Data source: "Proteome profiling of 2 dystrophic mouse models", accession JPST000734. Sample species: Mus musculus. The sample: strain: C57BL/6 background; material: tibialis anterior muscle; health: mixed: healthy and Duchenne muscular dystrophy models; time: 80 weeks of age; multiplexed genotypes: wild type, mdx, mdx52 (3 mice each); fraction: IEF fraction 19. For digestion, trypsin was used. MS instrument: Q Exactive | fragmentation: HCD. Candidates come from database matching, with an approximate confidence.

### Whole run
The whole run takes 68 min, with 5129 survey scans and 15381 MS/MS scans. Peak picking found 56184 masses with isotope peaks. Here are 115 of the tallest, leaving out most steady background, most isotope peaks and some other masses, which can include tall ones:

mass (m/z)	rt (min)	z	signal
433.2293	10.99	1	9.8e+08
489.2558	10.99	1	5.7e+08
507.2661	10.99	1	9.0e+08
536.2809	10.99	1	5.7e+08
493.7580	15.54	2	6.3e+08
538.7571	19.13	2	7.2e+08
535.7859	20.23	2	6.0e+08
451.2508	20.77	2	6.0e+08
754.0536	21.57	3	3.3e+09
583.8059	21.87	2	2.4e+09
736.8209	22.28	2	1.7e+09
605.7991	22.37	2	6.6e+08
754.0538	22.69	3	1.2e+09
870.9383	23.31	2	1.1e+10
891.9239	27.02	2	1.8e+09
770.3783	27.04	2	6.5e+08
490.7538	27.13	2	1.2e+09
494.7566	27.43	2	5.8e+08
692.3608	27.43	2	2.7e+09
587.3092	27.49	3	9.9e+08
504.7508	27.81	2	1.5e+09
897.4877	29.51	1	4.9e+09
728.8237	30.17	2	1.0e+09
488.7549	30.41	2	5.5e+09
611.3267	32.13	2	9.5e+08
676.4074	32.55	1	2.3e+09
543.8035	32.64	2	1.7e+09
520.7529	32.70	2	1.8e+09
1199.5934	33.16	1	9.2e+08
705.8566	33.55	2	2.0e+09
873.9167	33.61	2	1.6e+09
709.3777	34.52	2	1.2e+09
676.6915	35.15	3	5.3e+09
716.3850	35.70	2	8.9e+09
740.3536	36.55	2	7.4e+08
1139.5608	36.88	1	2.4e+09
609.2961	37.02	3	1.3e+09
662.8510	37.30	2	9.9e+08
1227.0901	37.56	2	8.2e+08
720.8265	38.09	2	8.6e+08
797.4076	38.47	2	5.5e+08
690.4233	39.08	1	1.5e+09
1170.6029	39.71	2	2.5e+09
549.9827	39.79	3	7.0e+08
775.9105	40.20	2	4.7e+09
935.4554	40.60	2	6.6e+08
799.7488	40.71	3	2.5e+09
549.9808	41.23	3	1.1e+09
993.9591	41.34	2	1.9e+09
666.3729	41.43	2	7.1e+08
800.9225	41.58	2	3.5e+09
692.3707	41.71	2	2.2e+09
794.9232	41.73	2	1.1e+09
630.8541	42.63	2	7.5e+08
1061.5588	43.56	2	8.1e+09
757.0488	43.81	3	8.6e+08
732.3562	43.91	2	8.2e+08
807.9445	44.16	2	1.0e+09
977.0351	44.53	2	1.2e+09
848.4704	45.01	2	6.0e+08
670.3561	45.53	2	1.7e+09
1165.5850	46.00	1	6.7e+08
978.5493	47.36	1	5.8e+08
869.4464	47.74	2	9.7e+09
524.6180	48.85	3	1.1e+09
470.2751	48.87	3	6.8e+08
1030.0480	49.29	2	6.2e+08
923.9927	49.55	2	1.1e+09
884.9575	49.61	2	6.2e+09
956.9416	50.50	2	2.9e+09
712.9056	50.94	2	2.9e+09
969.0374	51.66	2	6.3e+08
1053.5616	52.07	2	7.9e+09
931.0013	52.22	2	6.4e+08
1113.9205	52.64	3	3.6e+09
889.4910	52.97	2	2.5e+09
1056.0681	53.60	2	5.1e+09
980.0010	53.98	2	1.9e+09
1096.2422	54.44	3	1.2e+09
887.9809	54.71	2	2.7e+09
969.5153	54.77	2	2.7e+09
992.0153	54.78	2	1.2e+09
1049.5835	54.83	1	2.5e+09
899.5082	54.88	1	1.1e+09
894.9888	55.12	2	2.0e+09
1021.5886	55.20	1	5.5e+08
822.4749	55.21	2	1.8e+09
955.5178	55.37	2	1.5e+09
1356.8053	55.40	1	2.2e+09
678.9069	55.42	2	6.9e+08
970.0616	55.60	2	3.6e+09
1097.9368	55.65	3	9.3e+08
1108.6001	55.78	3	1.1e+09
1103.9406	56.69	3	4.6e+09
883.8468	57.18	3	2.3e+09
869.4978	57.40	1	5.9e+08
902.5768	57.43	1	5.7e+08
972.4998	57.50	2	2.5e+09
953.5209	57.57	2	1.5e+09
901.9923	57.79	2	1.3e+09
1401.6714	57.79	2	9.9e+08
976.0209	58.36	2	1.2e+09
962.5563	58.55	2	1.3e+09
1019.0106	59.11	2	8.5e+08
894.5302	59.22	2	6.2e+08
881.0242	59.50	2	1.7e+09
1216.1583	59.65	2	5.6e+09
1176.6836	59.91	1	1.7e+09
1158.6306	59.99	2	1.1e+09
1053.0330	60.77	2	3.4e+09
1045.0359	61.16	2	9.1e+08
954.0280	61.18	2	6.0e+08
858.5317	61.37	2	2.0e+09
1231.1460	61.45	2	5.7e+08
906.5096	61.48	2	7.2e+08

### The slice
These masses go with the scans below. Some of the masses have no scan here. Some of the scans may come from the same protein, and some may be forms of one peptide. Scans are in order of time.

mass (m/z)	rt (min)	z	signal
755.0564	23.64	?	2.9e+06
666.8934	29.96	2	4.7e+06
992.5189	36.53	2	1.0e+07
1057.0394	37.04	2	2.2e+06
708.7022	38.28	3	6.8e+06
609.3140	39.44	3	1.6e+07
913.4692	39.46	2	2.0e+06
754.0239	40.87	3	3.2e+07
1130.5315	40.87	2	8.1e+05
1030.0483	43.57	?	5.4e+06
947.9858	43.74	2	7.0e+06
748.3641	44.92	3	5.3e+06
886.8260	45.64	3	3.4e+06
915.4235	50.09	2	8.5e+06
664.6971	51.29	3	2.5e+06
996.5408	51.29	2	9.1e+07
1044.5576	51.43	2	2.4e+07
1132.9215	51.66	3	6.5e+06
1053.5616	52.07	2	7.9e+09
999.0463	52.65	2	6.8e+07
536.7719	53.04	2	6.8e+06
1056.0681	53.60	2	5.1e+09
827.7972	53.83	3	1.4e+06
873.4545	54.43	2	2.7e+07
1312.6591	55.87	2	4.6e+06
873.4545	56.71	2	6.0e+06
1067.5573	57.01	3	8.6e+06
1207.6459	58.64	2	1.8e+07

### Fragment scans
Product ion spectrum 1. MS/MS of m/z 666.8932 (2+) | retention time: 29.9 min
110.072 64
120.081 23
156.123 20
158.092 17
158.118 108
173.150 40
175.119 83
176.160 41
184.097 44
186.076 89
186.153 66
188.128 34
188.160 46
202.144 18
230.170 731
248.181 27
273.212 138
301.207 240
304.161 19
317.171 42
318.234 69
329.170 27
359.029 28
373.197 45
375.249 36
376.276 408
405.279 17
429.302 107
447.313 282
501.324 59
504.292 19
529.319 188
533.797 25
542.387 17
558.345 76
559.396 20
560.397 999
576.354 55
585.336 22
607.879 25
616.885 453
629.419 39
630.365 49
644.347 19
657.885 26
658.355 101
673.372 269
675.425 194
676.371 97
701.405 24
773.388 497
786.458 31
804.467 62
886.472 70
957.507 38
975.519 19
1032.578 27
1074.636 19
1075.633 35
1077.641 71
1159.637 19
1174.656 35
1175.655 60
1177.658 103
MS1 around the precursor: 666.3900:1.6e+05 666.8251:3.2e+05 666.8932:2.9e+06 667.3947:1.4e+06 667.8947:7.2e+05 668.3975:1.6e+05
Proposed peptides:
1. [+229.1629]-AK[+100.0160]EDLAK[+229.1629] - very likely, 90%
Matched peaks: 230.170 cleaved tag | 273.212 a1 | 301.207 b1 | 376.276 y1 | 429.302 y2-18 | 447.313 y2 | 501.324 a2 | 529.319 b2 | 542.387 y3-18 | 560.397 y3 | 630.365 a3 | 657.885 precursor-18(2+) | 658.355 b3 | 675.425 y4 | 773.388 b4 | 786.458 y5-18 | 804.467 y5 | 886.472 b5 | 957.507 b6 | 1032.578 y6

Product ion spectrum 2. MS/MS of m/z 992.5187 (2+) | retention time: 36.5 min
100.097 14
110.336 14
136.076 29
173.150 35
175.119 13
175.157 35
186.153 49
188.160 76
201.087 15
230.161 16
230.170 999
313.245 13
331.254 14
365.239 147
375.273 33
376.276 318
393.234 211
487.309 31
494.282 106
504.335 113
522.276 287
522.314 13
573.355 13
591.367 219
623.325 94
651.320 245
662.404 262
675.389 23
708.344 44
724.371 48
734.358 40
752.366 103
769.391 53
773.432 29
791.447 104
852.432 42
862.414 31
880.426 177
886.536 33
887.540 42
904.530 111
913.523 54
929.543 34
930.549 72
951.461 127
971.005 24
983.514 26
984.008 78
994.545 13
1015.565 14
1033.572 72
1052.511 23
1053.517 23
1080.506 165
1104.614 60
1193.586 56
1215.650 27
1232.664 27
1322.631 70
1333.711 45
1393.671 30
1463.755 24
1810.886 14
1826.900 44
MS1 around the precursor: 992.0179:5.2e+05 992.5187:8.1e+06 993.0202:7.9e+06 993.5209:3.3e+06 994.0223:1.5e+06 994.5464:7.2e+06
Proposed peptides:
1. [+229.1629]-YEETQAELEASQK[+229.1629] - near certain, 99%
Matched peaks: 136.076 imm(Y) | 201.087 int. AE | 230.170 cleaved tag | 365.239 a1 | 376.276 y1 | 393.234 b1 | 487.309 y2-17 | 494.282 a2 | 504.335 y2 | 522.276 b2 | 573.355 y3-18 | 591.367 y3 | 623.325 a3 | 651.320 b3 | 662.404 y4 | 724.371 a4 | 734.358 b4-18 | 752.366 b4 | 773.432 y5-18 | 791.447 y5 | 852.432 a5 | 862.414 b5-18 | 880.426 b5 | 904.530 y6 | 951.461 b6 | 983.514 precursor-18(2+) | 984.008 precursor-17(2+) | 1015.565 y7-18 | 1033.572 y7 | 1052.511 a7 | 1053.517 a7 iso1 | 1080.506 b7 | 1104.614 y8 | 1193.586 b8 | 1215.650 y9-17 | 1232.664 y9 | 1322.631 b9 | 1333.711 y10 | 1393.671 b10

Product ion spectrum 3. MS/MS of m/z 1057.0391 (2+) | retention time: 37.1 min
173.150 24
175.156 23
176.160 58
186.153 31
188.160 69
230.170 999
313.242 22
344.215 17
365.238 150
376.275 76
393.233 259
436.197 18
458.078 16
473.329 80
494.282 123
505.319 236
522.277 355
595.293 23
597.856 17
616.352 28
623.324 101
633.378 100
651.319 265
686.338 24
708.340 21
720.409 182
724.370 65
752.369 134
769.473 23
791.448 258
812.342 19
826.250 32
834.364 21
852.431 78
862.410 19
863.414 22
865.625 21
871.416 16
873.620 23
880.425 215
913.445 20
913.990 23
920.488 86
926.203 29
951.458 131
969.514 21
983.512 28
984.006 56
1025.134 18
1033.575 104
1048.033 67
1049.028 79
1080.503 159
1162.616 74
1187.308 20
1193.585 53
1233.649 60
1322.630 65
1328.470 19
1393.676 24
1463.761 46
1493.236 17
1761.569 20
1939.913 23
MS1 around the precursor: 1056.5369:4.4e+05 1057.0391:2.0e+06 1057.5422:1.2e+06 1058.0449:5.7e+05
Relative to scan 2, this peptide measures about 129.04 Da heavier. Shared peaks include that scan's b3, b4, b5, b6, b7, b8, b9 and b10. Shifted by that mass: that scan's y1 to 505.319 (y2 here), y2 to 633.378 (y3 here), y3 to 720.409 (y4 here), y4 to 791.448 (y5 here), y5 to 920.488 (y6 here).
Proposed peptides:
1. [+229.1629]-YEETQAELEASQK[+229.1629]E - near certain, 99%
Matched peaks: 230.170 cleaved tag | 365.238 a1 | 393.233 b1 | 494.282 a2 | 505.319 y2 | 522.277 b2 | 616.352 y3-17 | 623.324 a3 | 633.378 y3 | 651.319 b3 | 720.409 y4 | 724.370 a4 | 752.369 b4 | 791.448 y5 | 852.431 a5 | 862.410 b5-18 | 880.425 b5 | 920.488 y6 | 951.458 b6 | 983.512 b13(2+) | 984.006 b13(2+) iso1 | 1033.575 y7 | 1048.033 precursor-18(2+) | 1080.503 b7 | 1162.616 y8 | 1193.585 b8 | 1233.649 y9 | 1322.630 b9 | 1393.676 b10

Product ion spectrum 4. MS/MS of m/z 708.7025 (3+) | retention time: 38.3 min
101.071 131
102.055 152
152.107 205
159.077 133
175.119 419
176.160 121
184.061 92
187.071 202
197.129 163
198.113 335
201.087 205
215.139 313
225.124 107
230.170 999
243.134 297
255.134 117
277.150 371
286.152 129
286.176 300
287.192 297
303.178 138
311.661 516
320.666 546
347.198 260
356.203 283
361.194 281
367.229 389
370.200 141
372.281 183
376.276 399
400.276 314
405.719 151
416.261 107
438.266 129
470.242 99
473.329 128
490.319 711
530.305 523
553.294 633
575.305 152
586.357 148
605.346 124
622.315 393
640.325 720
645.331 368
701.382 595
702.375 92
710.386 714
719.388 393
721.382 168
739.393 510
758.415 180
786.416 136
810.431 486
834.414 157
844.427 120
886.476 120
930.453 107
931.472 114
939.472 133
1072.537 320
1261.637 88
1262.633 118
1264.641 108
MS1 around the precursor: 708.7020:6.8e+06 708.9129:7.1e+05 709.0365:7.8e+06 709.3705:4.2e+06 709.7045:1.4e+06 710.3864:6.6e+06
Proposed peptides:
1. [+229.1629]-HADSVAELGEQIDNLQR - near certain, 99%
Matched peaks: 101.071 imm(Q) | 102.055 imm(E) | 159.077 int. AD-28 | 175.119 y1 | 187.071 int. AD | 201.087 int. AE | 215.139 int. EL-28 | 225.124 int. EL-18 | 230.170 cleaved tag | 243.134 int. EL | 277.150 b3(2+) | 286.152 y2-17 | 303.178 y2 | 311.661 b4-18(2+) | 320.666 b4(2+) | 361.194 b5-18(2+) | 367.229 b1 | 370.200 b5(2+) | 405.719 b6(2+) | 416.261 y3 | 438.266 b2 | 470.242 b7(2+) | 530.305 y4 | 553.294 b3 | 622.315 b4-18 | 640.325 b4 | 645.331 y5 | 721.382 b5-18 | 739.393 b5 | 758.415 y6 | 810.431 b6 | 886.476 y7 | 939.472 b7 | 1072.537 y9

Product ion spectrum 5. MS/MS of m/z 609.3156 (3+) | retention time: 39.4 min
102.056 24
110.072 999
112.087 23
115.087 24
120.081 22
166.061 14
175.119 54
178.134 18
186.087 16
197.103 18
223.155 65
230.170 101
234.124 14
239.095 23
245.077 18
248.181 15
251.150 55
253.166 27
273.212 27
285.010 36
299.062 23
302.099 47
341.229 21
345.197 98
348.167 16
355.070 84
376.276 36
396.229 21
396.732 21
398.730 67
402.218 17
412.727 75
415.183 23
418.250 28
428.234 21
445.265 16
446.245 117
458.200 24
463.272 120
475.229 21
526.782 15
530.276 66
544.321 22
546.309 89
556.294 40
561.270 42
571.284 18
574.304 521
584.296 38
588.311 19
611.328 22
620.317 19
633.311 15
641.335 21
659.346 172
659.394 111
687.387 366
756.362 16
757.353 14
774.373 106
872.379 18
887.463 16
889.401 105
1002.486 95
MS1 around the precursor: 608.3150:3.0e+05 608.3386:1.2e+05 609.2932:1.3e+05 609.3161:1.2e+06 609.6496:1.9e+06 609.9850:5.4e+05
Proposed peptides:
1. [+229.1629]-DTQLHLDDALRGQD - near certain, 99%
Matched peaks: 110.072 imm(H) | 112.087 imm(R-17) | 186.087 int. GQ | 223.155 int. LH-28 | 230.170 cleaved tag | 245.077 y2-17 | 251.150 int. LH | 302.099 y3-17 | 341.229 int. ALR | 345.197 b1 | 412.727 b5(2+) | 415.183 int. LDDA | 418.250 a2 | 428.234 b2-18 | 446.245 b2 | 458.200 y4-17 | 475.229 y4 | 526.782 b7(2+) | 546.309 a3 | 556.294 b3-18 | 561.270 y10-18(2+) | 571.284 y5-17 | 574.304 b3 | 584.296 b8(2+) | 588.311 y5 | 641.335 y6-18 | 659.346 y6 | 659.394 a4 | 687.387 b4 | 756.362 y7-18 | 757.353 y7-17 | 774.373 y7 | 872.379 y8-17 | 889.401 y8 | 1002.486 y9

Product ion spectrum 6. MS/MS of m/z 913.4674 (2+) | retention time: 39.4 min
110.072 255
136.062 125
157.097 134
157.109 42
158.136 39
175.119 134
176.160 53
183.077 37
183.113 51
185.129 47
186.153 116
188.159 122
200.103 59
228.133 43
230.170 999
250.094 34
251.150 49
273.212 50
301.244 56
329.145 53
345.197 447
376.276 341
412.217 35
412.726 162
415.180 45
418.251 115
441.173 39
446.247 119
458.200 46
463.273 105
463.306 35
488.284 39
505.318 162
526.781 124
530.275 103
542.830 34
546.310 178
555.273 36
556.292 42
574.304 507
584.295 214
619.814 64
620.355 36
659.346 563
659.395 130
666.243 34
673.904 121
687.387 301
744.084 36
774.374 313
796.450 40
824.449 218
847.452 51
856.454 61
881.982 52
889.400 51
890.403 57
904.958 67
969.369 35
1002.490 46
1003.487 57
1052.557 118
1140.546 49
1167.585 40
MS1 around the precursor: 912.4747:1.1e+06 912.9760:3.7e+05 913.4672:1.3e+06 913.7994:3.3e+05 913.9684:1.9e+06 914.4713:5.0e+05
Same neutral mass as scan 5, in a different charge state and at about the same time. Recurring here: that scan's b3, b4, b7(2+), b8(2+), y6, y7, y8 and y9.
Proposed peptides:
1. [+229.1629]-DTQLHLDDALRGQD - near certain, 99%
Matched peaks: 110.072 imm(H) | 185.129 int. AL | 230.170 cleaved tag | 251.150 int. LH | 345.197 b1 | 415.180 int. LDDA | 418.251 a2 | 446.247 b2 | 458.200 y4-17 | 526.781 b7(2+) | 546.310 a3 | 556.292 b3-18 | 574.304 b3 | 584.295 b8(2+) | 619.814 b9(2+) | 659.346 y6 | 659.395 a4 | 687.387 b4 | 774.374 y7 | 796.450 a5 | 824.449 b5 | 889.400 y8 | 890.403 y8 iso1 | 904.958 precursor-17(2+) | 1002.490 y9 | 1003.487 y9 iso1 | 1052.557 b7 | 1167.585 b8

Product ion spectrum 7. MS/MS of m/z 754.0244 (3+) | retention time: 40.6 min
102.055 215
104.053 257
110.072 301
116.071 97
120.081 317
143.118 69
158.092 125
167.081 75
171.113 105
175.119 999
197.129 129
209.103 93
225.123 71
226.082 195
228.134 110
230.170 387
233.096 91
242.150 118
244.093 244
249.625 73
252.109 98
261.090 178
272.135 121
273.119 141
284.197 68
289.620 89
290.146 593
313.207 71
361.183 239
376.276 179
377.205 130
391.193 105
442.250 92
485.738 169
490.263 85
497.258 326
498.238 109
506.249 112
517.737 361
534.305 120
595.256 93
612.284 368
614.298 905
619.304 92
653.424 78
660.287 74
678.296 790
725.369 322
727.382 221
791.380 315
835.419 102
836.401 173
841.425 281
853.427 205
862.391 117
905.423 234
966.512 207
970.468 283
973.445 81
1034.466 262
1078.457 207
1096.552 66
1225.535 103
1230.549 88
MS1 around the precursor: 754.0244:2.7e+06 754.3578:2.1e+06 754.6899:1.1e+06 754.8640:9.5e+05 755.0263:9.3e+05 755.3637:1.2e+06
Proposed peptides:
1. [+229.1629]-M[+15.9949]EGDLNEMEIQLNHAN[+0.9840]R - near certain, 99%
Matched peaks: 102.055 imm(E) | 104.053 imm(M) | 110.072 imm(H) | 158.092 y1-17 | 175.119 y1 | 209.103 int. HA | 226.082 int. NE-18 | 228.134 int. LN | 230.170 cleaved tag | 233.096 int. EM-28 | 242.150 int. IQ | 244.093 int. NE | 249.625 y4(2+) | 252.109 int. NH | 261.090 int. EM | 272.135 y2-18 | 273.119 y2-17 | 290.146 y2 | 361.183 y3 | 377.205 b1 | 442.250 b2-64 | 498.238 y4 | 506.249 b2 | 595.256 y5-17 | 612.284 y5 | 614.298 b4-64 | 660.287 b4-18 | 678.296 b4 | 725.369 y6 | 727.382 b5-64 | 791.380 b5 | 836.401 y7-17 | 841.425 b6-64 | 853.427 y7 | 905.423 b6 | 966.512 y8 | 970.468 b7-64 | 1034.466 b7 | 1230.549 b9-64

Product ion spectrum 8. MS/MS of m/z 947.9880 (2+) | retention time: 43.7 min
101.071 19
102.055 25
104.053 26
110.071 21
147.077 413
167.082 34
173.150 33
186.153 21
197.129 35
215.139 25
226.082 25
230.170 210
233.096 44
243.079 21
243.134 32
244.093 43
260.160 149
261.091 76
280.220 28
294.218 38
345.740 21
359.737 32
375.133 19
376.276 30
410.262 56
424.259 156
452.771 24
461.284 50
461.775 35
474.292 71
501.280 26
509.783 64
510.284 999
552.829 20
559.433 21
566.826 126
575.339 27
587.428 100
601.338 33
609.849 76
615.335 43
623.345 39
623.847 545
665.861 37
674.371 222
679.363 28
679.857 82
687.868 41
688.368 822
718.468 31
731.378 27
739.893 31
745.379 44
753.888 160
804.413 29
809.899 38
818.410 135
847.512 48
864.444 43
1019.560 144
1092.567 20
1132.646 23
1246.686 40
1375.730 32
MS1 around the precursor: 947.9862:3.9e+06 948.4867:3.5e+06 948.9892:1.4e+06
Proposed peptides:
1. [+229.1629]-K[+229.1629]MEGDLNEMEIQ - near certain, 99%
Matched peaks: 101.071 imm(Q) | 102.055 imm(E) | 104.053 imm(M) | 147.077 y1 | 226.082 int. NE-18 | 230.170 cleaved tag | 233.096 int. ME-28 | 243.079 int. ME-18 | 243.134 y2-17 | 244.093 int. NE | 260.160 y2 | 261.091 int. ME | 375.133 int. NEM | 559.433 a1 | 566.826 b6(2+) | 587.428 b1 | 615.335 b7-17(2+) | 623.847 b7(2+) | 679.363 b8-18(2+) | 679.857 b8-17(2+) | 688.368 b8(2+) | 718.468 b2 | 745.379 b9-17(2+) | 753.888 b9(2+) | 809.899 b10-17(2+) | 818.410 b10(2+) | 847.512 b3 | 1019.560 b5 | 1132.646 b6 | 1246.686 b7 | 1375.730 b8

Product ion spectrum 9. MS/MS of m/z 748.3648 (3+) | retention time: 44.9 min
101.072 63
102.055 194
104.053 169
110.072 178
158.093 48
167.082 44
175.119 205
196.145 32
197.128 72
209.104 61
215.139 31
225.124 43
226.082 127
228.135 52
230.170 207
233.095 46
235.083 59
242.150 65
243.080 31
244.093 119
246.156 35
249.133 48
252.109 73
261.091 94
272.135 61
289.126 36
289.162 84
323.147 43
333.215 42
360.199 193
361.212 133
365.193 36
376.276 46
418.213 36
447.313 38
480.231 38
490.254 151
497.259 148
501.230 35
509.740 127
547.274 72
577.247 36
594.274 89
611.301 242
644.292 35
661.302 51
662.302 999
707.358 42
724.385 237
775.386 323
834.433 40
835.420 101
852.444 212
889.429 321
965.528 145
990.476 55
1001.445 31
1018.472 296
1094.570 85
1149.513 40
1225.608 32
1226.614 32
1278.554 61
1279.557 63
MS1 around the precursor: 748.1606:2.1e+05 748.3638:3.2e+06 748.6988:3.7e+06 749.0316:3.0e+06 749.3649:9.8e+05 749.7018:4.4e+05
Proposed peptides:
1. [+229.1629]-MEGDLNEMEIQLNHANR - near certain, 99%
Matched peaks: 101.072 imm(Q) | 102.055 imm(E) | 104.053 imm(M) | 110.072 imm(H) | 158.093 y1-17 | 175.119 y1 | 209.104 int. HA | 226.082 int. NE-18 | 228.135 int. LN | 230.170 cleaved tag | 233.095 int. EM-28 | 242.150 int. IQ | 243.080 int. EM-18 | 244.093 int. NE | 249.133 y4(2+) | 252.109 int. NH | 261.091 int. EM | 272.135 y2-17 | 289.162 y2 | 323.147 int. NHA | 333.215 a1 | 360.199 y3 | 361.212 b1 | 365.193 int. LNH | 418.213 y7-17(2+) | 480.231 y4-17 | 490.254 b2 | 497.259 y4 | 547.274 b3 | 594.274 y5-17 | 611.301 y5 | 644.292 b4-18 | 662.302 b4 | 707.358 y6-17 | 724.385 y6 | 775.386 b5 | 835.420 y7-17 | 852.444 y7 | 889.429 b6 | 965.528 y8 | 990.476 a7 | 1001.445 b7-17 | 1018.472 b7 | 1094.570 y9 | 1149.513 b8 | 1225.608 y10 | 1226.614 y10 iso1 | 1278.554 b9 | 1279.557 b9 iso1

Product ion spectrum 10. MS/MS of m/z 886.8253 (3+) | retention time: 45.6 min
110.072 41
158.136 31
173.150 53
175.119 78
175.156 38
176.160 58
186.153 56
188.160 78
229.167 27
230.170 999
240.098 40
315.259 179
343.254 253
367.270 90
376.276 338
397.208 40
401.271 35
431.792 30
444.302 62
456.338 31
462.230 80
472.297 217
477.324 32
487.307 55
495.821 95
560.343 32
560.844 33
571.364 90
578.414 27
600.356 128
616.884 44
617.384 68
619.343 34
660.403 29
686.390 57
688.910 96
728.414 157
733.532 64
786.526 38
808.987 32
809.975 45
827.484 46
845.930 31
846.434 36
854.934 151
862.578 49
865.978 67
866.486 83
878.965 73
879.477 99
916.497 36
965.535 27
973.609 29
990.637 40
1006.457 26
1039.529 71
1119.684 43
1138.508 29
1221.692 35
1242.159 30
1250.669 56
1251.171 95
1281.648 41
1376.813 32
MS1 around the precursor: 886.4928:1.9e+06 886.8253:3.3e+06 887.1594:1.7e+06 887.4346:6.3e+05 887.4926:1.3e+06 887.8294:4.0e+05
Proposed peptides: not identified

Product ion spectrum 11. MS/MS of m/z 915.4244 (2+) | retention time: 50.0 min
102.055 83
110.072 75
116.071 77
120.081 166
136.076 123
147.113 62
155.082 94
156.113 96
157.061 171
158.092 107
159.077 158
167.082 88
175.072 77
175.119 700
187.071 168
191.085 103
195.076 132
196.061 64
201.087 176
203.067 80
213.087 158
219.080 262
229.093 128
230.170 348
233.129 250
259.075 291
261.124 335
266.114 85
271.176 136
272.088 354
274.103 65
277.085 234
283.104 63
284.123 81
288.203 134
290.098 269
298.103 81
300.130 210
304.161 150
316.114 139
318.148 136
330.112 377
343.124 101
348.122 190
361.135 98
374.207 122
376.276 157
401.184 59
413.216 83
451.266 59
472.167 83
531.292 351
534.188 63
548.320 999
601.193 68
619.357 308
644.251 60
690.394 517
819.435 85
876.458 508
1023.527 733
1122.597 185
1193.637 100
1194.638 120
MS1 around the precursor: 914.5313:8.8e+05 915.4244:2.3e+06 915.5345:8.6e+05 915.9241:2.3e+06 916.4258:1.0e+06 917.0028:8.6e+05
Proposed peptides:
1. SSDAEM[+15.9949]AVFGEAAPYLR - near certain, 99%
Matched peaks: 102.055 imm(E) | 120.081 imm(F) | 136.076 imm(Y) | 157.061 b2-18 | 158.092 y1-17 | 159.077 int. DA-28 | 175.072 b2 | 175.119 y1 | 187.071 int. DA | 191.085 int. M[+15.9949]A-28 | 201.087 int. AE | 203.067 int. SD | 219.080 int. M[+15.9949]A | 233.129 int. PY-28 | 259.075 int. EM[+15.9949]-18 | 261.124 int. PY | 271.176 y2-17 | 272.088 b3-18 | 274.103 int. SDA | 277.085 int. EM[+15.9949] | 288.203 y2 | 290.098 b3 | 298.103 int. DAE-18 | 316.114 int. DAE | 318.148 int. M[+15.9949]AV | 330.112 int. AEM[+15.9949]-18 | 343.124 b4-18 | 348.122 int. AEM[+15.9949] | 361.135 b4 | 374.207 int. PYL | 451.266 y3 | 472.167 b5-18 | 531.292 y4-17 | 548.320 y4 | 619.357 y5 | 644.251 b7-64 | 690.394 y6 | 819.435 y7 | 876.458 y8 | 1023.527 y9 | 1122.597 y10 | 1193.637 y11 | 1194.638 y11 iso1

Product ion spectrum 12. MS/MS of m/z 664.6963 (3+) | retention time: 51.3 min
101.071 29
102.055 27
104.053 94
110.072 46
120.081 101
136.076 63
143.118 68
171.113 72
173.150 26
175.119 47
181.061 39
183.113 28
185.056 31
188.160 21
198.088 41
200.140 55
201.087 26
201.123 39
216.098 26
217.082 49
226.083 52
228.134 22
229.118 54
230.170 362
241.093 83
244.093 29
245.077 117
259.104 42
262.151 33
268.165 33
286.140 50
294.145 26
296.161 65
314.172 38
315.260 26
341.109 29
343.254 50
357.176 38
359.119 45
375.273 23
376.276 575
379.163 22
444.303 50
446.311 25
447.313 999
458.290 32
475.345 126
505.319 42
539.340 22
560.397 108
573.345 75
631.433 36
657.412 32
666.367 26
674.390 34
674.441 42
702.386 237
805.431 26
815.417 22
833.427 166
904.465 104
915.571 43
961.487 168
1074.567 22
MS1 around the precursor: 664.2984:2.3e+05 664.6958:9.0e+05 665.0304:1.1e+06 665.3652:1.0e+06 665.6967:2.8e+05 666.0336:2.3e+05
Proposed peptides:
1. [+229.1629]-LTEEMAGLDENIAK[+229.1629] - near certain, 99%
Matched peaks: 102.055 imm(E) | 104.053 imm(M) | 143.118 int. GL-28 | 171.113 int. GL | 200.140 int. NI-28 | 201.123 int. LD-28 | 216.098 int. EN-28 | 217.082 int. DE-28 | 226.083 int. EN-18 | 228.134 int. NI | 229.118 int. LD | 230.170 cleaved tag | 244.093 int. EN | 245.077 int. DE | 286.140 int. GLD | 315.260 a1 | 341.109 int. DEN-18 | 343.254 b1 | 357.176 int. ENI | 359.119 int. DEN | 376.276 y1 | 444.303 b2 | 447.313 y2 | 560.397 y3 | 573.345 b3 | 657.412 y4-17 | 674.390 a4 | 674.441 y4 | 702.386 b4 | 805.431 a5 | 815.417 b5-18 | 833.427 b5 | 904.465 b6 | 961.487 b7 | 1074.567 b8

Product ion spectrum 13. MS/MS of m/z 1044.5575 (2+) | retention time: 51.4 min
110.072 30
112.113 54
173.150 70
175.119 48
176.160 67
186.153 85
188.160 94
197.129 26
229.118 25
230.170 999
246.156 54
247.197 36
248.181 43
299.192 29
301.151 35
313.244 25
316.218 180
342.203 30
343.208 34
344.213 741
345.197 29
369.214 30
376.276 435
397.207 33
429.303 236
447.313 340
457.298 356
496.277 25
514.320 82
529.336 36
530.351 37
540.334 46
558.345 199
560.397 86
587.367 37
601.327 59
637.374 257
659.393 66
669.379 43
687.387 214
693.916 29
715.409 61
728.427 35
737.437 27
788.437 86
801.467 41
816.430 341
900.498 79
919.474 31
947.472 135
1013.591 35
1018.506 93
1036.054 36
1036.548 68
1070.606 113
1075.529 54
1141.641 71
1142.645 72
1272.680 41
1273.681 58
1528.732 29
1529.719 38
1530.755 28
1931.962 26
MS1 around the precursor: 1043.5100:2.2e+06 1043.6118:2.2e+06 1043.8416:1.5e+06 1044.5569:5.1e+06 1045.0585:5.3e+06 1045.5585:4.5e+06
Relative to scan 12, this peptide measures about 96.03 Da heavier. The peaks in common include that scan's y1, y2 and y3.
Proposed peptides:
1. [+229.1629]-NLTEEMAGLD[-18.0106]ENIAK[+229.1629] - likely, 75%
2. [+229.1629]-NLTEEMAGLDE[-18.0106]NIAK[+229.1629] - long shot, 15%
The peaks do not settle the modification site.
Matched peaks (top candidate): 230.170 cleaved tag | 316.218 a1 | 344.213 b1 | 376.276 y1 | 429.303 a2 | 447.313 y2 | 457.298 b2 | 530.351 a3 | 540.334 b3-18 | 558.345 b3 | 560.397 y3 | 659.393 a4 | 669.379 b4-18 | 687.387 b4 | 788.437 a5 | 816.430 b5 | 900.498 y6 | 919.474 a6 | 947.472 b6 | 1013.591 y7 | 1018.506 b7 | 1070.606 y8 | 1075.529 b8 | 1141.641 y9 | 1142.645 y9 iso1 | 1272.680 y10 | 1273.681 y10 iso1 | 1530.755 y12

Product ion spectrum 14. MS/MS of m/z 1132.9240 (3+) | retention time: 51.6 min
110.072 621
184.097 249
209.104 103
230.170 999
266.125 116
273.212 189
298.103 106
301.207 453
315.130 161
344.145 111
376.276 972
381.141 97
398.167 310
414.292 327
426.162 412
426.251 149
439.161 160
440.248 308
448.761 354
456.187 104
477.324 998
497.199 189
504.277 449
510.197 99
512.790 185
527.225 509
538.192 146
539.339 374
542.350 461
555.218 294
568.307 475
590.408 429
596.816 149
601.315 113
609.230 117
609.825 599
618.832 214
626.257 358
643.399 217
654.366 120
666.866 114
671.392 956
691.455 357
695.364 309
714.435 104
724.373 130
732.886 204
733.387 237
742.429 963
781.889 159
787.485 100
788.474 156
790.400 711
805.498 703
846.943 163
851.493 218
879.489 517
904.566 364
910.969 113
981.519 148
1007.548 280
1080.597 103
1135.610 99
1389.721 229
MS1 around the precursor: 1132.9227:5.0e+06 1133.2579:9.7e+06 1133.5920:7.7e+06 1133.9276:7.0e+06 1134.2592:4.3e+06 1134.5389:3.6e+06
Proposed peptides:
1. [+229.1629]-ALQEAHQQTLDDLQAEEDK[+100.0160]VNTLTK[+229.1629] - very likely, 90%
Matched peaks: 110.072 imm(H) | 209.104 int. AH | 230.170 cleaved tag | 266.125 int. HQ | 273.212 a1 | 301.207 b1 | 344.145 int. DK[+100.0160] | 376.276 y1 | 414.292 b2 | 440.248 b6(2+) | 477.324 y2 | 504.277 b7(2+) | 542.350 b3 | 568.307 b8(2+) | 590.408 y3 | 609.825 b9-18(2+) | 618.832 b9(2+) | 643.399 a4 | 654.366 b4-17 | 671.392 b4 | 691.455 y4 | 714.435 a5 | 724.373 b11-17(2+) | 732.886 b11(2+) | 733.387 b11(2+) iso1 | 742.429 b5 | 781.889 b12-17(2+) | 787.485 y5-18 | 788.474 y5-17 | 790.400 b12(2+) | 805.498 y5 | 846.943 b13(2+) | 851.493 a6 | 879.489 b6 | 904.566 y6 | 910.969 b14(2+) | 1007.548 b7 | 1135.610 b8

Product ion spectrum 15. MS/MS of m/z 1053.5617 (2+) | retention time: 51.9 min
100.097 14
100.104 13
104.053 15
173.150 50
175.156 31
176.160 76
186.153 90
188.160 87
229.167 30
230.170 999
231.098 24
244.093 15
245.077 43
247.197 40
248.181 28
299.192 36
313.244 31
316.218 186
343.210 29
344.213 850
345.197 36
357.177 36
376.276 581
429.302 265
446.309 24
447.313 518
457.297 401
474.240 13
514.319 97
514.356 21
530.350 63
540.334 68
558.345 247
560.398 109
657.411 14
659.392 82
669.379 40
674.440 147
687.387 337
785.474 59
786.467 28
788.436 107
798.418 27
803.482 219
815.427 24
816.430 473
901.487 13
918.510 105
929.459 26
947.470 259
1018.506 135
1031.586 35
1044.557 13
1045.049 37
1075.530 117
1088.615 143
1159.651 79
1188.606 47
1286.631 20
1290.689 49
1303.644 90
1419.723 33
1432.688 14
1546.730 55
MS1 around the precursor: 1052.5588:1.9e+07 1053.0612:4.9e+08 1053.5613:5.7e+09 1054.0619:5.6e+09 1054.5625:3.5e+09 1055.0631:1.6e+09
Against scan 12, this peptide measures about 114.04 Da heavier. The peaks in common include scan 12's y1, y2, y3 and y4. Moved by the same mass: that scan's b1 to 457.297 (b2 here), b2 to 558.345 (b3 here), b3 to 687.387 (b4 here), b4 to 816.430 (b5 here), b5 to 947.470 (b6 here).
Proposed peptides:
1. [+229.1629]-NLTEEMAGLDENIAK[+229.1629] - near certain, 99%
Matched peaks: 104.053 imm(M) | 230.170 cleaved tag | 231.098 int. TE | 244.093 int. EN | 245.077 int. DE | 316.218 a1 | 344.213 b1 | 357.177 int. ENI | 376.276 y1 | 429.302 a2 | 447.313 y2 | 457.297 b2 | 530.350 a3 | 540.334 b3-18 | 558.345 b3 | 560.398 y3 | 657.411 y4-17 | 659.392 a4 | 669.379 b4-18 | 674.440 y4 | 687.387 b4 | 785.474 y5-18 | 788.436 a5 | 798.418 b5-18 | 803.482 y5 | 816.430 b5 | 901.487 y6-17 | 918.510 y6 | 929.459 b6-18 | 947.470 b6 | 1018.506 b7 | 1031.586 y7 | 1044.557 precursor-18(2+) | 1045.049 precursor-17(2+) | 1075.530 b8 | 1088.615 y8 | 1159.651 y9 | 1188.606 b9 | 1290.689 y10 | 1303.644 b10 | 1419.723 y11 | 1432.688 b11 | 1546.730 b12

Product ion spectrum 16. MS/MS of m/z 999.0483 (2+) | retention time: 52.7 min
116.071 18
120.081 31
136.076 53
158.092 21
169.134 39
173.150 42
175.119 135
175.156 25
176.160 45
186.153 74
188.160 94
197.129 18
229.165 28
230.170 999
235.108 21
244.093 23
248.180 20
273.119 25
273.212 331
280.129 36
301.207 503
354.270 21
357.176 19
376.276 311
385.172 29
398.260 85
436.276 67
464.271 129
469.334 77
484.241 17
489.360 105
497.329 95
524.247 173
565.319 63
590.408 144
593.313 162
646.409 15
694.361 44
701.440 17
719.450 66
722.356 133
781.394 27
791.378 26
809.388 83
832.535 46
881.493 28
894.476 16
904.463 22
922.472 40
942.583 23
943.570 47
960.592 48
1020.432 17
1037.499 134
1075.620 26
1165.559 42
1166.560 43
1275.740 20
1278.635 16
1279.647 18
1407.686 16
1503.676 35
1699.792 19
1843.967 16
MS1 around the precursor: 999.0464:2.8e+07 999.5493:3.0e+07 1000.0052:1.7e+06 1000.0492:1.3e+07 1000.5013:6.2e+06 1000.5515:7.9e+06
Proposed peptides:
1. [+229.1629]-AYEESLDQLETLK[+229.1629] - near certain, 99%
Matched peaks: 136.076 imm(Y) | 230.170 cleaved tag | 244.093 int. DQ | 273.212 a1 | 301.207 b1 | 357.176 int. LDQ | 376.276 y1 | 436.276 a2 | 464.271 b2 | 489.360 y2 | 565.319 a3 | 590.408 y3 | 593.313 b3 | 694.361 a4 | 701.440 y4-18 | 719.450 y4 | 722.356 b4 | 781.394 a5 | 791.378 b5-18 | 809.388 b5 | 832.535 y5 | 894.476 a6 | 904.463 b6-18 | 922.472 b6 | 942.583 y6-18 | 943.570 y6-17 | 960.592 y6 | 1037.499 b7 | 1075.620 y7 | 1165.559 b8 | 1166.560 b8 iso1 | 1275.740 y9 | 1278.635 b9 | 1279.647 b9 iso1 | 1407.686 b10

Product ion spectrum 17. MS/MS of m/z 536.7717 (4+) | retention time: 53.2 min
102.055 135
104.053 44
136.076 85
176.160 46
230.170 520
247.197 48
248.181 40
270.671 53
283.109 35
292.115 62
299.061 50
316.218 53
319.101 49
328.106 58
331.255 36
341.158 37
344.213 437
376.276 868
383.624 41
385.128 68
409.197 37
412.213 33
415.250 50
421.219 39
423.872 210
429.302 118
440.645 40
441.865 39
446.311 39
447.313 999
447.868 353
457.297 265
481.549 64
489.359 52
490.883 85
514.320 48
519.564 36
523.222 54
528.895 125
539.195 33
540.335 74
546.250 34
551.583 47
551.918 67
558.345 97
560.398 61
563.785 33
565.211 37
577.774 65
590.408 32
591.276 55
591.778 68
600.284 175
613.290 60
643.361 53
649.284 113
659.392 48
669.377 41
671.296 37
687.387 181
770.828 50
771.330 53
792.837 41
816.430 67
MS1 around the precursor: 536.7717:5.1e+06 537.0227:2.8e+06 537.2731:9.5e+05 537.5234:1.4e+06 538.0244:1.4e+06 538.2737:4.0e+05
Against scan 15, the neutral mass is about 37.95 Da heavier. Recurring here: that scan's b1, b2, b3, b4, b5, y1, y2 and y3.
Proposed peptides:
1. [+229.1629]-NLTEEMAGLDENIAK[+229.1629] plus a calcium ion in place of two protons (+37.947 Da), site not determined - very likely, 90%
Matched peaks: 102.055 imm(E) | 104.053 imm(M) | 230.170 cleaved tag | 316.218 a1 | 344.213 b1 | 376.276 y1 | 429.302 a2 | 447.313 y2 | 457.297 b2 | 540.335 b3-18 | 558.345 b3 | 560.398 y3 | 563.785 y8(2+) | 659.392 a4 | 669.377 b4-18 | 687.387 b4 | 816.430 b5

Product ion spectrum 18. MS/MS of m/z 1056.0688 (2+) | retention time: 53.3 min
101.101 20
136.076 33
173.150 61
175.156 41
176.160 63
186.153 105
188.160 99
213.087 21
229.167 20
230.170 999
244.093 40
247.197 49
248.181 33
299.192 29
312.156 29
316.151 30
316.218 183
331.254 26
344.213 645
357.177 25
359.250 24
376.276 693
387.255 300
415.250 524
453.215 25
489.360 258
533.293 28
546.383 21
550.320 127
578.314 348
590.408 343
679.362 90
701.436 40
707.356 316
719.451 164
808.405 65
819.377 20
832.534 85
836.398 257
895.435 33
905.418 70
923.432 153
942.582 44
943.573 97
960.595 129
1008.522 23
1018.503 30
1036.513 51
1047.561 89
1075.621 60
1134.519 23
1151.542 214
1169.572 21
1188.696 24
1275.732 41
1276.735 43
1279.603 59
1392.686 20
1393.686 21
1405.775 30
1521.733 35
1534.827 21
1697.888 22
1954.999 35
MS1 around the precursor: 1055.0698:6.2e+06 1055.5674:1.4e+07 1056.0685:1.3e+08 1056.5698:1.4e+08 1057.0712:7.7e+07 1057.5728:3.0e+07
Compared with scan 16, the neutral mass is about 114.04 Da heavier. Shared peaks include that scan's y1, y2, y3, y4, y5, y6, y7 and y9. Moved by the same mass: that scan's b1 to 415.250 (b2 here), b2 to 578.314 (b3 here), b3 to 707.356 (b4 here), b4 to 836.398 (b5 here), b5 to 923.432 (b6 here).
Proposed peptides:
1. [+229.1629]-NAYEESLDQLETLK[+229.1629] - near certain, 99%
Matched peaks: 136.076 imm(Y) | 230.170 cleaved tag | 244.093 int. DQ | 316.151 int. SLD | 316.218 a1 | 344.213 b1 | 357.177 int. LDQ | 359.250 y1-17 | 376.276 y1 | 387.255 a2 | 415.250 b2 | 489.360 y2 | 550.320 a3 | 578.314 b3 | 590.408 y3 | 679.362 a4 | 701.436 y4-18 | 707.356 b4 | 719.451 y4 | 808.405 a5 | 819.377 b5-17 | 832.534 y5 | 836.398 b5 | 895.435 a6 | 905.418 b6-18 | 923.432 b6 | 942.582 y6-18 | 943.573 y6-17 | 960.595 y6 | 1008.522 a7 | 1018.503 b7-18 | 1036.513 b7 | 1047.561 precursor-17(2+) | 1075.621 y7 | 1134.519 b8-17 | 1151.542 b8 | 1188.696 y8 | 1275.732 y9 | 1276.735 y9 iso1 | 1279.603 b9 | 1392.686 b10 | 1393.686 b10 iso1 | 1521.733 b11

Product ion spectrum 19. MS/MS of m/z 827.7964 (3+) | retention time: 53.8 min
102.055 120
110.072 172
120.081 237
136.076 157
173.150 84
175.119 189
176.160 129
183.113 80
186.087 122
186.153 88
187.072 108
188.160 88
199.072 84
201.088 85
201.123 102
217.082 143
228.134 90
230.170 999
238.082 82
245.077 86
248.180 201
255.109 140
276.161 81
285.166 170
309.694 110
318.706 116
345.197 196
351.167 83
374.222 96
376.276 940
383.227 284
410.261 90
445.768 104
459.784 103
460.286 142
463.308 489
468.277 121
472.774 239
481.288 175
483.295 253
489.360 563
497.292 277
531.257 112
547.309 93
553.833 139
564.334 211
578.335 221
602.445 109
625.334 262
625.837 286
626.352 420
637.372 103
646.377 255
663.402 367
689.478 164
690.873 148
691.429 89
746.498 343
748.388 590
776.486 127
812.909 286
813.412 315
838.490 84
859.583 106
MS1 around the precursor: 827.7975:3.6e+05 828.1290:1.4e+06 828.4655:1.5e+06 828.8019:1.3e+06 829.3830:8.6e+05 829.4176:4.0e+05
Proposed peptides:
1. [+229.1629]-YR[+0.9840]ILNASAIPEGQFIDSK[+229.1629] - very likely, 85%
2. something else - long shot, 15%
Matched peaks: 102.055 imm(E) | 120.081 imm(F) | 136.076 imm(Y) | 230.170 cleaved tag | 376.276 y1 | 445.768 b5(2+) | 463.308 y2 | 472.774 b6-17(2+) | 481.288 b6(2+) | 578.335 y3 | 625.334 y9(2+) | 625.837 y9(2+) iso1 | 646.377 b3-17 | 663.402 b3 | 776.486 b4 | 838.490 y5

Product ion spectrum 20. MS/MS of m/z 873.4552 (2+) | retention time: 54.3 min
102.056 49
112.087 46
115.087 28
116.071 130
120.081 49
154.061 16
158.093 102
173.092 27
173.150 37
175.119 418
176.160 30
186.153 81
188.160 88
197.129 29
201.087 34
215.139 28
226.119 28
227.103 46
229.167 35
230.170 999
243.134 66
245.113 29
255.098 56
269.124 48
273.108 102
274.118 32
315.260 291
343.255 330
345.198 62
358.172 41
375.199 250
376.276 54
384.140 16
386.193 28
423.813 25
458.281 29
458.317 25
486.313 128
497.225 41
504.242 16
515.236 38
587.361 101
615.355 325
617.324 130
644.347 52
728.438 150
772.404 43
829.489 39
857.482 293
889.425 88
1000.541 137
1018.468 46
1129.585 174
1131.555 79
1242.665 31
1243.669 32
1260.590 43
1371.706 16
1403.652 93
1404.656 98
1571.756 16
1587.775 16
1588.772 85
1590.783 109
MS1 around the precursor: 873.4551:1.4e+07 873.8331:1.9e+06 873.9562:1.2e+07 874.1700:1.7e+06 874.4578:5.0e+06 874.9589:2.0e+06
Proposed peptides:
1. [+229.1629]-IE[+14.0157]ELEE[+14.0157]EIEAER - toss-up, 45%
2. [+229.1629]-IE[+14.0157]ELEE[+14.0157]ELEAER - toss-up, 45%
I/L variants: identical fragment masses.
Matched peaks (top candidate): 102.056 imm(E) | 112.087 imm(R-17) | 158.093 y1-17 | 173.092 int. EA-28 | 175.119 y1 | 201.087 int. EA | 215.139 int. EL-28 | 230.170 cleaved tag | 243.134 int. EL | 245.113 int. E[+14.0157]E-28 | 255.098 int. E[+14.0157]E-18 | 273.108 int. E[+14.0157]E | 315.260 a1 | 343.255 b1 | 358.172 y3-17 | 375.199 y3 | 386.193 int. E[+14.0157]EL | 458.317 a2 | 486.313 b2 | 504.242 y4 | 515.236 int. E[+14.0157]ELE | 587.361 a3 | 615.355 b3 | 617.324 y5 | 728.438 b4 | 829.489 a5 | 857.482 b5 | 889.425 y7 | 1000.541 b6 | 1018.468 y8 | 1129.585 b7 | 1131.555 y9 | 1242.665 b8 | 1243.669 b8 iso1 | 1260.590 y10 | 1371.706 b9 | 1403.652 y11 | 1404.656 y11 iso1

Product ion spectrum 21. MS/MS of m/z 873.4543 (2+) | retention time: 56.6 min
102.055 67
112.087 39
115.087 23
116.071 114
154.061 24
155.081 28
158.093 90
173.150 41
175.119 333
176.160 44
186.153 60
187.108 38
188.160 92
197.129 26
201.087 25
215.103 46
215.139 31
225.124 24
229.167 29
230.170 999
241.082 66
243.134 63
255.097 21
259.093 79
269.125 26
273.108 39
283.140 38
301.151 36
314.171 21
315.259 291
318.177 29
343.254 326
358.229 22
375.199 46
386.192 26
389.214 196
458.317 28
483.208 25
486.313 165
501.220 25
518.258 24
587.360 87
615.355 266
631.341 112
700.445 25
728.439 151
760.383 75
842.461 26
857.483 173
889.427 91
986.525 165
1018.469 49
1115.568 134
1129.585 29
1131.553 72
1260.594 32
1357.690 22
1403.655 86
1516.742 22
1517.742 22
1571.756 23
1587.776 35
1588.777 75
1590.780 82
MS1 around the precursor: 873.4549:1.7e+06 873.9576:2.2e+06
Proposed peptides:
1. [+229.1629]-IE[+14.0157]ELEEEIEAE[+14.0157]R - toss-up, 45%
2. [+229.1629]-IE[+14.0157]ELEEELEAE[+14.0157]R - toss-up, 45%
I/L variants: identical fragment masses.
Matched peaks (top candidate): 102.055 imm(E) | 112.087 imm(R-17) | 158.093 y1-17 | 175.119 y1 | 187.108 int. AE[+14.0157]-28 | 201.087 int. EA | 215.103 int. AE[+14.0157] | 215.139 int. EL-28 | 225.124 int. EL-18 | 230.170 cleaved tag | 241.082 int. EE-18 | 243.134 int. EL | 255.097 int. E[+14.0157]E-18 | 259.093 int. EE | 273.108 int. E[+14.0157]E | 301.151 y2-17 | 314.171 int. IEA | 315.259 a1 | 318.177 y2 | 343.254 b1 | 386.192 int. E[+14.0157]EL | 389.214 y3 | 458.317 a2 | 486.313 b2 | 501.220 y8-17(2+) | 518.258 y4 | 587.360 a3 | 615.355 b3 | 631.341 y5 | 700.445 a4 | 728.439 b4 | 760.383 y6 | 857.483 b5 | 889.427 y7 | 986.525 b6 | 1018.469 y8 | 1115.568 b7 | 1131.553 y9 | 1260.594 y10 | 1357.690 b9 | 1403.655 y11

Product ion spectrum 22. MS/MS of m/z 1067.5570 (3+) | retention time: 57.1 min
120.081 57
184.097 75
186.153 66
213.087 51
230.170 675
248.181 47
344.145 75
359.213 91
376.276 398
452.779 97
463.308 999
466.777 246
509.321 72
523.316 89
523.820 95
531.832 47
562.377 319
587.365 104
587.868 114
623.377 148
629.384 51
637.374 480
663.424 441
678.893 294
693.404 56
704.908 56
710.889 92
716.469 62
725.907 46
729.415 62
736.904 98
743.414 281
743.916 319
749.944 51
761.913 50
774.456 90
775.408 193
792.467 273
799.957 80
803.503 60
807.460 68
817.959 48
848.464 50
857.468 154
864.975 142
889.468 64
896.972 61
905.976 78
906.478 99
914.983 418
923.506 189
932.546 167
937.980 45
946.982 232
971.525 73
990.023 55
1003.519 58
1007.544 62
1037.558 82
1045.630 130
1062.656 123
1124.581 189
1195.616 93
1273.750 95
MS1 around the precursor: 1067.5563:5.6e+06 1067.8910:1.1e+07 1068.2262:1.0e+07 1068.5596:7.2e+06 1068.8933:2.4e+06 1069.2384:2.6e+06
Proposed peptides:
1. [+229.1629]-EK[+229.1629]SELK[+100.0160]M[+15.9949]EIDDLASNMETVSK[+229.1629] - very likely, 90%
Matched peaks: 230.170 cleaved tag | 344.145 int. IDD | 359.213 b1 | 376.276 y1 | 463.308 y2 | 466.777 b4(2+) | 523.316 b5(2+) | 523.820 b5(2+) iso1 | 562.377 y3 | 637.374 b6(2+) | 663.424 y4 | 710.889 b7(2+) | 716.469 b2 | 774.456 y5-18 | 775.408 b8(2+) | 792.467 y5 | 803.503 b3 | 889.468 b10(2+) | 906.478 y6-17 | 923.506 y6 | 932.546 b4 | 937.980 b11-18(2+) | 946.982 b11(2+) | 1003.519 b12(2+) | 1037.558 y7 | 1045.630 b5 | 1124.581 y8 | 1195.616 y9 | 1273.750 b6

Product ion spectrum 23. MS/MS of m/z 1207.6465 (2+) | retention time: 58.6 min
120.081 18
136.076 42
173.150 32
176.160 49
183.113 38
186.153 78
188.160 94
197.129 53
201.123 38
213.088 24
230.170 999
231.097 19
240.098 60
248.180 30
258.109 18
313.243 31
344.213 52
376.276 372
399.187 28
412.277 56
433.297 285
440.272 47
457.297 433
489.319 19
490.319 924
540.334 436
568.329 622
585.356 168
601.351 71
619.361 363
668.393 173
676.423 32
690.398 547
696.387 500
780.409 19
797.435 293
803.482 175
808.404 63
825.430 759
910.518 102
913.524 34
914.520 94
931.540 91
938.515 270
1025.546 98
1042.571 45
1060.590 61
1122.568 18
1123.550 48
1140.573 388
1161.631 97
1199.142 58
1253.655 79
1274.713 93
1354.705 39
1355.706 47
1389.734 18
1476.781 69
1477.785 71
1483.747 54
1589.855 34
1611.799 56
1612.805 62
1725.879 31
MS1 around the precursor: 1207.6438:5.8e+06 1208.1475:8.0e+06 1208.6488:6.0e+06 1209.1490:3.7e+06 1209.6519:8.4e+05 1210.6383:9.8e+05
Proposed peptides:
1. [+229.1629]-NLQQ[-17.0265]EISDLTEQIAEGGK[+229.1629] - toss-up, 55%
2. [+229.1629]-NLQ[-17.0265]QEISDLTEQIAEGGK[+229.1629] - long shot, 20%
3. something else - long shot, 25%
The peaks do not settle the modification site.
Matched peaks (top candidate): 183.113 int. IS-18 | 201.123 int. IS | 213.088 int. TE-18 | 230.170 cleaved tag | 231.097 int. TE | 240.098 int. QQ[-17.0265] | 258.109 int. EQ | 344.213 b1 | 376.276 y1 | 433.297 y2 | 440.272 b2-17 | 457.297 b2 | 490.319 y3 | 568.329 b3-17 | 585.356 b3 | 601.351 y4-18 | 619.361 y4 | 668.393 a4 | 690.398 y5 | 696.387 b4 | 797.435 a5 | 803.482 y6 | 808.404 b5-17 | 825.430 b5 | 910.518 a6 | 913.524 y7-18 | 914.520 y7-17 | 931.540 y7 | 938.515 b6 | 1025.546 b7 | 1042.571 y8-18 | 1060.590 y8 | 1122.568 b8-18 | 1123.550 b8-17 | 1140.573 b8 | 1161.631 y9 | 1253.655 b9 | 1274.713 y10 | 1354.705 b10 | 1355.706 b10 iso1 | 1389.734 y11 | 1476.781 y12 | 1477.785 y12 iso1 | 1483.747 b11 | 1589.855 y13 | 1611.799 b12 | 1612.805 b12 iso1

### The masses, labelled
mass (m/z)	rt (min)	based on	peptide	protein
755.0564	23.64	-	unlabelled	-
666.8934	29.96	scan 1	[+229.1629]-AK[+100.0160]EDLAK[+229.1629]	Myh4 (or a close relative)
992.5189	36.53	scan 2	[+229.1629]-YEETQAELEASQK[+229.1629]	Myh4
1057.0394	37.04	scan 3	[+229.1629]-YEETQAELEASQK[+229.1629]E	Myh4
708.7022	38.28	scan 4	[+229.1629]-HADSVAELGEQIDNLQR	Myh4 (or a close relative)
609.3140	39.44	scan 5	[+229.1629]-DTQLHLDDALRGQD	Myh4
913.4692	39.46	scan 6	[+229.1629]-DTQLHLDDALRGQD	Myh4
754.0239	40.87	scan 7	[+229.1629]-M[+15.9949]EGDLNEMEIQLNHAN[+0.9840]R	Myh4 (or a close relative)
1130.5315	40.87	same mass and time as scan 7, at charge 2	[+229.1629]-M[+15.9949]EGDLNEMEIQLNHAN[+0.9840]R	Myh4 (or a close relative)
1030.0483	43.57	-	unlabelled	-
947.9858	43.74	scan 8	[+229.1629]-K[+229.1629]MEGDLNEMEIQ	Myh4 (or a close relative)
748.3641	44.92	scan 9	[+229.1629]-MEGDLNEMEIQLNHANR	Myh4 (or a close relative)
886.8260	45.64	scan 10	unlabelled	-
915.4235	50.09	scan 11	SSDAEM[+15.9949]AVFGEAAPYLR	Myh4 (or a close relative)
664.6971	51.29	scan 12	[+229.1629]-LTEEMAGLDENIAK[+229.1629]	Myh4 (or a close relative)
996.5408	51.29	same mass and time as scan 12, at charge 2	[+229.1629]-LTEEMAGLDENIAK[+229.1629]	Myh4 (or a close relative)
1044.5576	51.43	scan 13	[+229.1629]-NLTEEMAGLD[-18.0106]ENIAK[+229.1629] (site uncertain)	Myh4 (or a close relative)
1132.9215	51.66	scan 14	[+229.1629]-ALQEAHQQTLDDLQAEEDK[+100.0160]VNTLTK[+229.1629]	Myh4 (or a close relative)
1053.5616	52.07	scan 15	[+229.1629]-NLTEEMAGLDENIAK[+229.1629]	Myh4 (or a close relative)
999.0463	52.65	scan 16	[+229.1629]-AYEESLDQLETLK[+229.1629]	Myh4 (or a close relative)
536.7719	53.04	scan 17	[+229.1629]-NLTEEMAGLDENIAK[+229.1629] + a calcium ion in place of two protons (+37.947 Da) (site open)	Myh4 (or a close relative)
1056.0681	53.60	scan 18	[+229.1629]-NAYEESLDQLETLK[+229.1629]	Myh4 (or a close relative)
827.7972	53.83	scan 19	[+229.1629]-YR[+0.9840]ILNASAIPEGQFIDSK[+229.1629]	a variant or close relative of Myh4
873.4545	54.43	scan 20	[+229.1629]-IE[+14.0157]ELEE[+14.0157]EIEAER (I or L uncertain)	Myh4 (or a close relative)
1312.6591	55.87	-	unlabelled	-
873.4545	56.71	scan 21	[+229.1629]-IE[+14.0157]ELEEEIEAE[+14.0157]R (I or L uncertain)	Myh4 (or a close relative)
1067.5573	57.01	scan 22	[+229.1629]-EK[+229.1629]SELK[+100.0160]M[+15.9949]EIDDLASNMETVSK[+229.1629]	Myh4
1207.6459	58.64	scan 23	[+229.1629]-NLQQ[-17.0265]EISDLTEQIAEGGK[+229.1629] (uncertain)	Myh4 (or a close relative), if the peptide is right

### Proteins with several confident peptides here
- Scans 1, 2, 3, 4, 5, 6, 7, 8, 9, 11, 12, 13, 14, 15, 16, 17, 18, 19, 20, 21 and 22: 16 peptides of Myosin-4 (Myh4, Q5SX39) or of its close relatives. Scan 23 may belong here too.